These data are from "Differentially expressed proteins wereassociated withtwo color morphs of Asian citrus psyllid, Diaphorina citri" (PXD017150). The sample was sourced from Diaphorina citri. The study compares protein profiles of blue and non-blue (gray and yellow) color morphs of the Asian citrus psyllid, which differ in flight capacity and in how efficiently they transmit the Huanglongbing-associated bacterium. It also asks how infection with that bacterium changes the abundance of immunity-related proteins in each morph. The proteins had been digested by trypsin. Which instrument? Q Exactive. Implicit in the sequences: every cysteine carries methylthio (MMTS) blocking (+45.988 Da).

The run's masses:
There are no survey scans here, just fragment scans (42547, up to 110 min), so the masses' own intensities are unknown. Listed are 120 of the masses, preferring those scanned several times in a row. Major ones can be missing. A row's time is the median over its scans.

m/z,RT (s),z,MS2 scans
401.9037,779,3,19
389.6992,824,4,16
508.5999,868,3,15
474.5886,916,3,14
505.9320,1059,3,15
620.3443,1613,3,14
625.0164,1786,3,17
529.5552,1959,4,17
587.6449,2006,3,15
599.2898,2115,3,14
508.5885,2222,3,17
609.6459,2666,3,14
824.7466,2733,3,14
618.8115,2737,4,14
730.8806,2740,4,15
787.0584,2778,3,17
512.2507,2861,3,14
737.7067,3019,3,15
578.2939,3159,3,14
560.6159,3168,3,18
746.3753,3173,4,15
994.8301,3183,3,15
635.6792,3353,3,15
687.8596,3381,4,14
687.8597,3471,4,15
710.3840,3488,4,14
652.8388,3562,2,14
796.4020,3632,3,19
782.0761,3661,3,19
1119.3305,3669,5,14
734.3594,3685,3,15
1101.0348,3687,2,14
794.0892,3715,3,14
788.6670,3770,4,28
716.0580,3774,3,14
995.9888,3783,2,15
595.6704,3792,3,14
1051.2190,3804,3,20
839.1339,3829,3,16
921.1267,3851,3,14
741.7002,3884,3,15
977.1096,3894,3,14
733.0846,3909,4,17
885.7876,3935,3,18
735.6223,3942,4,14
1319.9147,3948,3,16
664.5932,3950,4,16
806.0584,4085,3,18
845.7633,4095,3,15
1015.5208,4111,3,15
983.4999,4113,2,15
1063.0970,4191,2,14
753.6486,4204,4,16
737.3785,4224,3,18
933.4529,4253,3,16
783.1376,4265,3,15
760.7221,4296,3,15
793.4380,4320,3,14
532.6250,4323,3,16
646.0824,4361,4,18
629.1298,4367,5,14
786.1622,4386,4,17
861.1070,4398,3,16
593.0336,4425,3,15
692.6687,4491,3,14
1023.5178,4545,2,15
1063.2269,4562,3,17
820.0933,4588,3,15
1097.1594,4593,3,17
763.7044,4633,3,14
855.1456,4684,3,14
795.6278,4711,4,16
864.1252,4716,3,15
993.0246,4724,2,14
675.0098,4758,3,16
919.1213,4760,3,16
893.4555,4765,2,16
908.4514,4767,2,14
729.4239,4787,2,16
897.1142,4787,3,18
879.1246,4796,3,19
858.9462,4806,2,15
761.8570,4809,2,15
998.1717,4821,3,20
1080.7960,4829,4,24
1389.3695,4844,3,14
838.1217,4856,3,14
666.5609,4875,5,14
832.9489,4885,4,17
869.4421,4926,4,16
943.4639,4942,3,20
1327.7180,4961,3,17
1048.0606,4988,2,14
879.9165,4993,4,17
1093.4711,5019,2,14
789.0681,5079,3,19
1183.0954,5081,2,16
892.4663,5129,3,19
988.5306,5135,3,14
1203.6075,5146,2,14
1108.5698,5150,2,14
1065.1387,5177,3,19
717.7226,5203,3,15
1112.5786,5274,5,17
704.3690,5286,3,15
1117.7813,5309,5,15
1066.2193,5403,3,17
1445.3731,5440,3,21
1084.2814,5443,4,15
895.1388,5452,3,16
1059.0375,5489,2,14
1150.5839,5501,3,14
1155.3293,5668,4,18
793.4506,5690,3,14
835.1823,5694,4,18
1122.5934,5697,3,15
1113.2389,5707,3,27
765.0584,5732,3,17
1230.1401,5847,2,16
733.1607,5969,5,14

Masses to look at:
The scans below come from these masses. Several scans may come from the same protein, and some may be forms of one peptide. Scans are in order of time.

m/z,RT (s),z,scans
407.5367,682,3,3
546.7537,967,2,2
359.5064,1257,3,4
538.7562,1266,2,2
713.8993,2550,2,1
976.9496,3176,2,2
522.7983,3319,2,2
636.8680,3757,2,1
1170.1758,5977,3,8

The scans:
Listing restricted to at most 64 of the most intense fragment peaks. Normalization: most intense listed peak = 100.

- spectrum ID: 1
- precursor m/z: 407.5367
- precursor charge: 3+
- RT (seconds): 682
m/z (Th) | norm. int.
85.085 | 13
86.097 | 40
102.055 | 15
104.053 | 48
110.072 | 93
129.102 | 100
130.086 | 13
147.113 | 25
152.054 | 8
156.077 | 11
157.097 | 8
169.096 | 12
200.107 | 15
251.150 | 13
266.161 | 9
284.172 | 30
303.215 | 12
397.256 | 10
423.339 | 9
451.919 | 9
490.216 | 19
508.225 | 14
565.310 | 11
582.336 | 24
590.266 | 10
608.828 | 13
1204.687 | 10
Likeliest peptide: KMM[Oxidation]TMGQLHK
Probability: 0.55
Competing matches: KM[Oxidation]MTMGQLHK (0.45)
Protein: Myosin light chain alkali (LOC103508000, A0A1S3CZ62)
Fragment matches for the leading candidate:
L/I immonium: 86.097
M immonium: 104.053
H immonium: 110.072
y1-18: 129.102
y1-17: 130.086
y1: 147.113
internal LH: 251.150
y2-18: 266.161
y2: 284.172
y3: 397.256
b4-18: 490.216
b4: 508.225
y5-17: 565.310
y5: 582.336

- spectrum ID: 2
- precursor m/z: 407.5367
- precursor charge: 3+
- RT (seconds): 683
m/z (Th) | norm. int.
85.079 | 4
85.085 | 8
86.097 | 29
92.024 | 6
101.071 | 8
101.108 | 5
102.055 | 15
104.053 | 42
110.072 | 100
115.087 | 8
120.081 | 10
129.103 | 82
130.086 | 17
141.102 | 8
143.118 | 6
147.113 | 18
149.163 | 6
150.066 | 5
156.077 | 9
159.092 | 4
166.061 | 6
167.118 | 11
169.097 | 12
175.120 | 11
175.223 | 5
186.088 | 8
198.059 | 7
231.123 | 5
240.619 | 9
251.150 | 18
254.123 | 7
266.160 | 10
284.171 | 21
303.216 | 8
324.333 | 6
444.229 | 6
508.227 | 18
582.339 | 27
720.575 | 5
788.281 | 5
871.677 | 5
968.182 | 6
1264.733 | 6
Likeliest peptide: KMM[Oxidation]TMGQLHK
Probability: 0.60
Competing matches: KM[Oxidation]MTMGQLHK (0.25); KMMTM[Oxidation]GQLHK (0.05)
Protein: Myosin light chain alkali (LOC103508000, A0A1S3CZ62)
Fragment matches for the leading candidate:
L/I immonium: 86.097
Q immonium: 101.071
a1: 101.108
M immonium: 104.053
H immonium: 110.072
y1-18: 129.103
y1-17: 130.086
y1: 147.113
internal GQ: 186.088
internal LH: 251.150
y2-18: 266.160
y2: 284.171
b4-64: 444.229
b4: 508.227
y5: 582.339

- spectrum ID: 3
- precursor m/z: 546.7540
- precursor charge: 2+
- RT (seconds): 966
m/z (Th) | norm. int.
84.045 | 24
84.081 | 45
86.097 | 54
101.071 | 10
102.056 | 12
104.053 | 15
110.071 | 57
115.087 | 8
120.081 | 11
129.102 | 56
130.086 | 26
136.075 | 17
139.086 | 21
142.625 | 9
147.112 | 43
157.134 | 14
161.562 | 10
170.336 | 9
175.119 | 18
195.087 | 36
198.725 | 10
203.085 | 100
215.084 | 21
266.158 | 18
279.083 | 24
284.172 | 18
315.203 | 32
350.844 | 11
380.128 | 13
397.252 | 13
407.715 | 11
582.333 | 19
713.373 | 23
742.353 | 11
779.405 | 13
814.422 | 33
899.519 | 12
Likeliest peptide: M[Oxidation]MTMGQLHK
Probability: 0.65
Competing matches: MM[Oxidation]TMGQLHK (0.35)
Protein: Myosin light chain alkali (LOC103508000, A0A1S3CZ62)
Fragment matches for the leading candidate:
Q-17 immonium: 84.045
K-17 immonium: 84.081
L/I immonium: 86.097
Q immonium: 101.071
M immonium: 104.053
H immonium: 110.071
y1-18: 129.102
y1-17: 130.086
y1: 147.112
b2-64: 215.084
y2-18: 266.158
b2: 279.083
y2: 284.172
b3: 380.128
y3: 397.252
y7^2+: 407.715
y5: 582.333
y6: 713.373
y7: 814.422

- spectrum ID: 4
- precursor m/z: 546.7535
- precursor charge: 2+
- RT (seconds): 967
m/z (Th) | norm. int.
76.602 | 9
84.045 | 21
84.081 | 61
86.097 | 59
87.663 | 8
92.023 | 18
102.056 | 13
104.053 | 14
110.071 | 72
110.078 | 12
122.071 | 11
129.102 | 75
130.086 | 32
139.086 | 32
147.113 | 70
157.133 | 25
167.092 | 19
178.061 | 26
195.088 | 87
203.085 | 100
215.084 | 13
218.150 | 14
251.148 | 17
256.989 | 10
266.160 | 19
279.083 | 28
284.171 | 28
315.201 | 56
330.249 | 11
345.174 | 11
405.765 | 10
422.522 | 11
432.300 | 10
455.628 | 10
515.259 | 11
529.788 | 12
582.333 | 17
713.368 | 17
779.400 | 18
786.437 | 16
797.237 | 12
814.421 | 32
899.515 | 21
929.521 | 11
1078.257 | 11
Likeliest peptide: M[Oxidation]MTMGQLHK
Probability: 0.60
Competing matches: MM[Oxidation]TMGQLHK (0.35)
Protein: Myosin light chain alkali (LOC103508000, A0A1S3CZ62)
Fragment matches for the leading candidate:
Q-17 immonium: 84.045
K-17 immonium: 84.081
L/I immonium: 86.097
M immonium: 104.053
H immonium: 110.071
y1-18: 129.102
y1-17: 130.086
y1: 147.113
b2-64: 215.084
y2-18: 266.160
b2: 279.083
y2: 284.171
y5: 582.333
y6: 713.368
y7: 814.421

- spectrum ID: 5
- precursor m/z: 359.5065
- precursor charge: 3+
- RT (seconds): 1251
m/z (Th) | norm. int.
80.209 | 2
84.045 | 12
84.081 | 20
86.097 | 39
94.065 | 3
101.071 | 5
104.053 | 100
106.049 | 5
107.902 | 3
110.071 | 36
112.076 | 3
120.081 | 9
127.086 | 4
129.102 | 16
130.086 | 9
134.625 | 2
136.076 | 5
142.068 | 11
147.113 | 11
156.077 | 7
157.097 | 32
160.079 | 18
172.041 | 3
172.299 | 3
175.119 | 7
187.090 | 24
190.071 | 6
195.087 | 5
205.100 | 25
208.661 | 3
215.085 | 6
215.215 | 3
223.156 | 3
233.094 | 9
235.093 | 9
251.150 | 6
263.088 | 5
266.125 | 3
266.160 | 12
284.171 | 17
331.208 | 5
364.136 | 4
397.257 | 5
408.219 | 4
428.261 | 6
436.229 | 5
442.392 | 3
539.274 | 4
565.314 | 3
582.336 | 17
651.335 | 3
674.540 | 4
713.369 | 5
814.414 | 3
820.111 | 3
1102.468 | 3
Likeliest peptide: MMTMGQLHK
Probability: 0.99
Protein: Myosin light chain alkali (LOC103508000, A0A1S3CZ62)
Fragment matches:
Q-17 immonium: 84.045
K-17 immonium: 84.081
L/I immonium: 86.097
Q immonium: 101.071
M immonium: 104.053
H immonium: 110.071
y1-18: 129.102
y1-17: 130.086
y1: 147.113
internal MT-28: 205.100
internal MT-18: 215.085
internal LH-28: 223.156
internal MT: 233.094
a2: 235.093
internal LH: 251.150
b2: 263.088
y2-18: 266.160
y2: 284.171
b3: 364.136
y3: 397.257
internal GQLH: 436.229
y5-17: 565.314
y5: 582.336
y6: 713.369
y7: 814.414

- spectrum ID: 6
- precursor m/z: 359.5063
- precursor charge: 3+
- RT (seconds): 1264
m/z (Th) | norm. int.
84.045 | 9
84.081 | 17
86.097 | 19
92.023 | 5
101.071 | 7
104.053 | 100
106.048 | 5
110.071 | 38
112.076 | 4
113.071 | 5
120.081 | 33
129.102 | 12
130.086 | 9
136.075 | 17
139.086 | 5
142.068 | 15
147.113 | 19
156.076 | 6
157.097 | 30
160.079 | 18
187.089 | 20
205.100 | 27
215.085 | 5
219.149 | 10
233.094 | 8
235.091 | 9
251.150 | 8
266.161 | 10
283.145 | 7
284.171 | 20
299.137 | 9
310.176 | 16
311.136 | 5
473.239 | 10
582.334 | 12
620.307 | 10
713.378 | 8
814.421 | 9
Same precursor as scan 5 and at about the same time. Recurring here: that scan's y1, y2, y5, y6 and y7.
Likeliest peptide: MMTMGQLHK
Probability: 0.99
Protein: Myosin light chain alkali (LOC103508000, A0A1S3CZ62)
Fragment matches:
Q-17 immonium: 84.045
K-17 immonium: 84.081
L/I immonium: 86.097
Q immonium: 101.071
M immonium: 104.053
H immonium: 110.071
y1-18: 129.102
y1-17: 130.086
y1: 147.113
internal MT-28: 205.100
internal MT-18: 215.085
internal MT: 233.094
a2: 235.091
internal LH: 251.150
y2-18: 266.161
y2: 284.171
y8^2+: 473.239
y5: 582.334
y6: 713.378
y7: 814.421

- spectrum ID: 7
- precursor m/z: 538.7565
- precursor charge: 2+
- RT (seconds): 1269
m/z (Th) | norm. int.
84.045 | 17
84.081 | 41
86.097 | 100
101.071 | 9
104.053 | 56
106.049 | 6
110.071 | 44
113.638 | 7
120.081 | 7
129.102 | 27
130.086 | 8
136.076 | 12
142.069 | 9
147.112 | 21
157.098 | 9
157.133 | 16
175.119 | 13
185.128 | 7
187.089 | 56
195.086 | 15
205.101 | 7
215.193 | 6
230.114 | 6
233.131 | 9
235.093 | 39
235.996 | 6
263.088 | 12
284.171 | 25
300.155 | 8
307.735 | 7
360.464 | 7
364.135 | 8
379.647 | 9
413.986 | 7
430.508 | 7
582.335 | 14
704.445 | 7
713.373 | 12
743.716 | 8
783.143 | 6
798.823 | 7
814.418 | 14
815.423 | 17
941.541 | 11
The same neutral mass as scan 5, in a different charge state and at about the same time. The peaks in common include scan 5's b2, b3, y1, y2, y5, y6 and y7.
Likeliest peptide: MMTMGQLHK
Probability: 0.99
Protein: Myosin light chain alkali (LOC103508000, A0A1S3CZ62)
Fragment matches:
Q-17 immonium: 84.045
K-17 immonium: 84.081
L/I immonium: 86.097
Q immonium: 101.071
M immonium: 104.053
H immonium: 110.071
y1-18: 129.102
y1-17: 130.086
y1: 147.112
a2: 235.093
b2: 263.088
y2: 284.171
b3: 364.135
y5: 582.335
y6: 713.373
y7: 814.418

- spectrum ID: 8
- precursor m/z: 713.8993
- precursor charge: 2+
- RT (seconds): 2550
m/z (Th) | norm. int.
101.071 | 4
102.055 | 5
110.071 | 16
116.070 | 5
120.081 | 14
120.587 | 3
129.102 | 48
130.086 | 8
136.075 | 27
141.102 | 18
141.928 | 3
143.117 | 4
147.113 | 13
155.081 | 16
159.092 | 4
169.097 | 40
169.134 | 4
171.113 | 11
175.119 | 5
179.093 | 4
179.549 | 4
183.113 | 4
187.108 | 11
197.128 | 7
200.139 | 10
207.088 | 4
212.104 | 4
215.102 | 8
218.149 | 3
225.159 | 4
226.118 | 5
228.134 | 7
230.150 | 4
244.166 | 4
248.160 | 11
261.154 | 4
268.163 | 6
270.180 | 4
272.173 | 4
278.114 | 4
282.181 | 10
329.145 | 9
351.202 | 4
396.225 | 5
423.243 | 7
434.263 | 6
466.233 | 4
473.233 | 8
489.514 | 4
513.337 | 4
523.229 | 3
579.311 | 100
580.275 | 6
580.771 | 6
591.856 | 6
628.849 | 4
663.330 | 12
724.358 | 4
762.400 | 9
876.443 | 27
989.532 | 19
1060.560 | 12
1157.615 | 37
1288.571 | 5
Likeliest peptide: LGVPAINVNDSVTK
Probability: 0.99
Protein: Adenosylhomocysteinase (LOC103512015, A0A1S4EF16)
Fragment matches:
y1-18: 129.102
y1-17: 130.086
internal PA-28: 141.102
a2: 143.117
y1: 147.113
internal PA: 169.097
internal VP-28: 169.134
b2: 171.113
internal SV: 187.108
internal VP: 197.128
internal IN-28: 200.139
internal IN: 228.134
y2-18: 230.150
y2: 248.160
b3: 270.180
internal PAI: 282.181
internal VND: 329.145
internal PAIN: 396.225
y4: 434.263
y11^2+: 579.311
y12^2+: 628.849
y6: 663.330
y7: 762.400
y8: 876.443
y9: 989.532
y10: 1060.560
y11: 1157.615

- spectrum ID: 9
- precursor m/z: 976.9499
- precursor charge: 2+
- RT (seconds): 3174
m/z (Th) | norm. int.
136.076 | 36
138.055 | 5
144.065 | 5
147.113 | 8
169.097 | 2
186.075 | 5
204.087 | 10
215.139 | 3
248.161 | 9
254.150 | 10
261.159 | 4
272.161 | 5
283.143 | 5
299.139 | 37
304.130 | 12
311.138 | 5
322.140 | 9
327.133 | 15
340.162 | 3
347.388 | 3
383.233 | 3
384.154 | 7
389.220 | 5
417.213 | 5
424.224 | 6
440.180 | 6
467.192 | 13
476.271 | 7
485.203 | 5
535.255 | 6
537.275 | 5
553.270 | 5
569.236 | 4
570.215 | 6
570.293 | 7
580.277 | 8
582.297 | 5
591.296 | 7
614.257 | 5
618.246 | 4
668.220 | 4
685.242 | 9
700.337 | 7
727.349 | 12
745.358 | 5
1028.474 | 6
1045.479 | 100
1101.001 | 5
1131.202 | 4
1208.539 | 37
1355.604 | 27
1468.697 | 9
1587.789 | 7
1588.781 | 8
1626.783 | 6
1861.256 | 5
Likeliest peptide: YYGTLFYPNQDDDITK
Probability: 0.99
Protein: Staphylococcal nuclease domain-containing protein 1-like (LOC103515830, A0A3Q0JB82)
Fragment matches:
Y immonium: 136.076
y1: 147.113
internal TL: 215.139
y2: 248.161
internal GTL-18: 254.150
internal LF: 261.159
internal GTL: 272.161
internal FY-28: 283.143
a2: 299.139
internal YGT-18: 304.130
internal FY: 311.138
internal YGT: 322.140
b2: 327.133
internal PNQ: 340.162
b3: 384.154
internal LFY: 424.224
b4-18: 467.192
y4: 476.271
b4: 485.203
internal PNQDD: 570.215
b5-18: 580.277
y5: 591.296
internal PNQDDD: 685.242
b6-18: 727.349
b6: 745.358
y9: 1045.479
y10: 1208.539
y11: 1355.604
y12: 1468.697
y14: 1626.783

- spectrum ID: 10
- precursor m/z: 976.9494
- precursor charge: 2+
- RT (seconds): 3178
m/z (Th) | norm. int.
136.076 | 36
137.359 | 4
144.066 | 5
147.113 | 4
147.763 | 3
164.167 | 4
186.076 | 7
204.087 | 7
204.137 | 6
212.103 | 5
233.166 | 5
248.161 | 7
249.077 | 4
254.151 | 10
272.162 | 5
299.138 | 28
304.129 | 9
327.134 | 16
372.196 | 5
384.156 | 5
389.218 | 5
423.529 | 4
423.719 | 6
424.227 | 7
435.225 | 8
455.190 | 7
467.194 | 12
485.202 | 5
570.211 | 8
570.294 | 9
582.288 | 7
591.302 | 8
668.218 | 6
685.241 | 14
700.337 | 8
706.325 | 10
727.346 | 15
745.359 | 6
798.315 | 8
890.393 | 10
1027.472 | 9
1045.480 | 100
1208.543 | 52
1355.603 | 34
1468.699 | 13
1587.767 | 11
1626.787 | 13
Same precursor as scan 9 and at about the same time. Recurring here: that scan's b6, y1, y2, y5, y9, y10, y11 and y12.
Likeliest peptide: YYGTLFYPNQDDDITK
Probability: 0.99
Protein: Staphylococcal nuclease domain-containing protein 1-like (LOC103515830, A0A3Q0JB82)
Fragment matches:
Y immonium: 136.076
y1: 147.113
internal PN: 212.103
y2: 248.161
internal GTL-18: 254.151
internal GTL: 272.162
a2: 299.138
b2: 327.134
b3: 384.156
internal LFY: 424.227
internal YGTL: 435.225
internal PNQD: 455.190
b4-18: 467.194
b4: 485.202
y5: 591.302
internal PNQDDD: 685.241
y6: 706.325
b6-18: 727.346
b6: 745.359
y9-18: 1027.472
y9: 1045.480
y10: 1208.543
y11: 1355.603
y12: 1468.699

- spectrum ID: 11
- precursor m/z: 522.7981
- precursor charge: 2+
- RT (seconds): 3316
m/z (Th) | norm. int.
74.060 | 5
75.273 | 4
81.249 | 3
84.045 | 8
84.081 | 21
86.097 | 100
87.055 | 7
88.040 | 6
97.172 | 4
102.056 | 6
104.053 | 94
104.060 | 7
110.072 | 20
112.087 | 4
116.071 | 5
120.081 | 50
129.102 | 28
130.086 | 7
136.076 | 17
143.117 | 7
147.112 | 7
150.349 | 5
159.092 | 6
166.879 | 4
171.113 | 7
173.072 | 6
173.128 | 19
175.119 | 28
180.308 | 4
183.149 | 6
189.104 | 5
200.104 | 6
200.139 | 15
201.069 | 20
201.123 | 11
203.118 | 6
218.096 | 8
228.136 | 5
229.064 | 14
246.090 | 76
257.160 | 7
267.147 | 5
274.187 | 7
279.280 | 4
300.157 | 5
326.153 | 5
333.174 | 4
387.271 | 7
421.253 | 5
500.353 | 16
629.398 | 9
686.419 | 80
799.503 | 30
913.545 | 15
Likeliest peptide: MNIGELLVR
Probability: 0.99
Protein: Staphylococcal nuclease domain-containing protein 1-like (LOC103515830, A0A3Q0JB82)
Fragment matches:
E-18 immonium: 84.045
L/I immonium: 86.097
N immonium: 87.055
E immonium: 102.056
M immonium: 104.053
R-17 immonium: 112.087
internal IG-28: 143.117
internal IG: 171.113
y1: 175.119
internal NI-28: 200.139
a2: 218.096
internal NI: 228.136
b2-17: 229.064
b2: 246.090
y2-17: 257.160
y2: 274.187
internal IGE: 300.157
y3: 387.271
y4: 500.353
y5: 629.398
y6: 686.419
y7: 799.503
y8: 913.545

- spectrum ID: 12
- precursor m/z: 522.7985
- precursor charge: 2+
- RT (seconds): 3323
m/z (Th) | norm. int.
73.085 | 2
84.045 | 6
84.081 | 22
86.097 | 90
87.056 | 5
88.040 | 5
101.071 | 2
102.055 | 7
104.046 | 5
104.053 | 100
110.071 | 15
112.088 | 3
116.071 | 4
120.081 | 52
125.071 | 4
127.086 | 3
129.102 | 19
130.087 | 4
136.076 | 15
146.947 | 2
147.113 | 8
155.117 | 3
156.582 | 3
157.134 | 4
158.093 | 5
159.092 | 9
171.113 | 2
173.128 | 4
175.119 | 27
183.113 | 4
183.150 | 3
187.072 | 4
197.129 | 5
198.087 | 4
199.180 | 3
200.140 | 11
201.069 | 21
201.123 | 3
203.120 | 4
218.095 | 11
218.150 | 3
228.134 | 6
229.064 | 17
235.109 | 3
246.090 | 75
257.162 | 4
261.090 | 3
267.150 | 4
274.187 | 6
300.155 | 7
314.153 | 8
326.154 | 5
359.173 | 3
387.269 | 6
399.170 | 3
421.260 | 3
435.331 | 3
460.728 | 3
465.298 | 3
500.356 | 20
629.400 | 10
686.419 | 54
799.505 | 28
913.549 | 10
Same precursor as scan 11 and at about the same time. Recurring here: scan 11's y1, y2, y3, y4, y5, y6, y7 and y8.
Likeliest peptide: MNIGELLVR
Probability: 0.99
Protein: Staphylococcal nuclease domain-containing protein 1-like (LOC103515830, A0A3Q0JB82)
Fragment matches:
E-18 immonium: 84.045
L/I immonium: 86.097
N immonium: 87.056
E immonium: 102.055
M immonium: 104.053
R-17 immonium: 112.088
y1-17: 158.093
internal IG: 171.113
y1: 175.119
internal GE: 187.072
internal NI-28: 200.140
a2: 218.095
internal NI: 228.134
b2-17: 229.064
b2: 246.090
y2-17: 257.162
y2: 274.187
internal IGE: 300.155
b3: 359.173
y3: 387.269
b4-17: 399.170
y4: 500.356
y5: 629.400
y6: 686.419
y7: 799.505
y8: 913.549

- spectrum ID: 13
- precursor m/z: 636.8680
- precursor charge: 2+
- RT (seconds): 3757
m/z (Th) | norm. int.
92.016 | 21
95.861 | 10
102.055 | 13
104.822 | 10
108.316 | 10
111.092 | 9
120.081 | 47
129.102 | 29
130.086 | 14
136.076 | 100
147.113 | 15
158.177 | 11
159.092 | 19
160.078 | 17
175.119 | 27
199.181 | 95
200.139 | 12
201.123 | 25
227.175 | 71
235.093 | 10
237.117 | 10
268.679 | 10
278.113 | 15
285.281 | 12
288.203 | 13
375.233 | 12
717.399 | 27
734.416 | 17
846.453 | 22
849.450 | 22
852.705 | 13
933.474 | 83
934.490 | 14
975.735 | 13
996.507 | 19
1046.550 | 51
Likeliest peptide: LLISEGWVSLR
Probability: 0.99
Protein: Staphylococcal nuclease domain-containing protein 1-like (LOC103515830, A0A3Q0JB82)
Fragment matches:
E immonium: 102.055
W immonium: 159.092
y1: 175.119
a2: 199.181
internal IS: 201.123
b2: 227.175
y2: 288.203
y3: 375.233
y6: 717.399
y7: 846.453
y8: 933.474
y9: 1046.550

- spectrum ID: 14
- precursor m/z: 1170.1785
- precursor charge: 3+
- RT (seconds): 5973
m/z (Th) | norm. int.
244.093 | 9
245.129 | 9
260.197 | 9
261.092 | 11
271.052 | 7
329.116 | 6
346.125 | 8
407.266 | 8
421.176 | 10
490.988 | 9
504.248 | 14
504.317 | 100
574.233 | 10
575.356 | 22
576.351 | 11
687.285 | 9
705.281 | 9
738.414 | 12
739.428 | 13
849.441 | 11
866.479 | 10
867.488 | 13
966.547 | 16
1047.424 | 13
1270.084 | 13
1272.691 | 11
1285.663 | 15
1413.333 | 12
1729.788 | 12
Likeliest peptide: MEESEVNEVLQDCLDAEDEDGFVQYAPFLK
Probability: 0.90
Protein: Myosin light chain alkali (LOC103508000, A0A1S3CZ62)
Fragment matches:
internal NE: 244.093
internal PF: 245.129
y2: 260.197
b2: 261.092
internal EES: 346.125
y3: 407.266
y4: 504.317
y5: 575.356
b6: 705.281
y6: 738.414
y7-17: 849.441
y7: 866.479
b9: 1047.424

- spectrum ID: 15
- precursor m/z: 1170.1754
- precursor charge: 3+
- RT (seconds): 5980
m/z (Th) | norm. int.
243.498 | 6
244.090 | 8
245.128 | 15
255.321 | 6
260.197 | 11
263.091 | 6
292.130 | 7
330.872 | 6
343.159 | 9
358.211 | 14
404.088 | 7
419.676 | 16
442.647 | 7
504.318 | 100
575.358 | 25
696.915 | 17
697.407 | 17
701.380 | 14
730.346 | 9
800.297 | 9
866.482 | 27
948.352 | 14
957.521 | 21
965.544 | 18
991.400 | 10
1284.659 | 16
The same precursor as scan 14 and at about the same time. Recurring here: scan 14's y2, y4, y5 and y7.
Likeliest peptide: MEESEVNEVLQDCLDAEDEDGFVQYAPFLK
Probability: 0.60
Protein: Myosin light chain alkali (LOC103508000, A0A1S3CZ62), if the peptide is right
Fragment matches:
internal NE: 244.090
internal PF: 245.128
y2: 260.197
internal QY: 292.130
internal EVN: 343.159
internal PFL: 358.211
y4: 504.318
y5: 575.358
y7: 866.482
b8: 948.352
y8: 965.544
y11: 1284.659

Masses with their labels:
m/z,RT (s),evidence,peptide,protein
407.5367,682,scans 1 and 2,KMM[Oxidation]TMGQLHK (site uncertain),Myosin light chain alkali (A0A1S3CZ62)
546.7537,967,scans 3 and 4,M[Oxidation]MTMGQLHK (site uncertain),Myosin light chain alkali (A0A1S3CZ62)
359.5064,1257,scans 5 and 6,MMTMGQLHK,Myosin light chain alkali (A0A1S3CZ62)
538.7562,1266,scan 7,MMTMGQLHK,Myosin light chain alkali (A0A1S3CZ62)
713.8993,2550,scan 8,LGVPAINVNDSVTK,Adenosylhomocysteinase (A0A1S4EF16)
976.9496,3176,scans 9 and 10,YYGTLFYPNQDDDITK,Staphylococcal nuclease domain-containing protein 1-like (A0A3Q0JB82)
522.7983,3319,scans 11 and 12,MNIGELLVR,Staphylococcal nuclease domain-containing protein 1-like (A0A3Q0JB82)
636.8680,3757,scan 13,LLISEGWVSLR,Staphylococcal nuclease domain-containing protein 1-like (A0A3Q0JB82)
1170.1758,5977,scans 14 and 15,MEESEVNEVLQDCLDAEDEDGFVQYAPFLK,Myosin light chain alkali (A0A1S3CZ62)

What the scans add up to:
- Scans 1, 2, 3, 4, 5, 6, 7 and 14: 3 peptides of Myosin light chain alkali (LOC103508000, A0A1S3CZ62). These scans cover residues 116-155 of its 157 residues. Scan 15 may belong here too.
- Scans 9, 10, 11, 12 and 13: 3 peptides of Staphylococcal nuclease domain-containing protein 1-like (LOC103515830, A0A3Q0JB82). These scans cover residues 142-157, 193-203 and 338-346 of its 497 residues.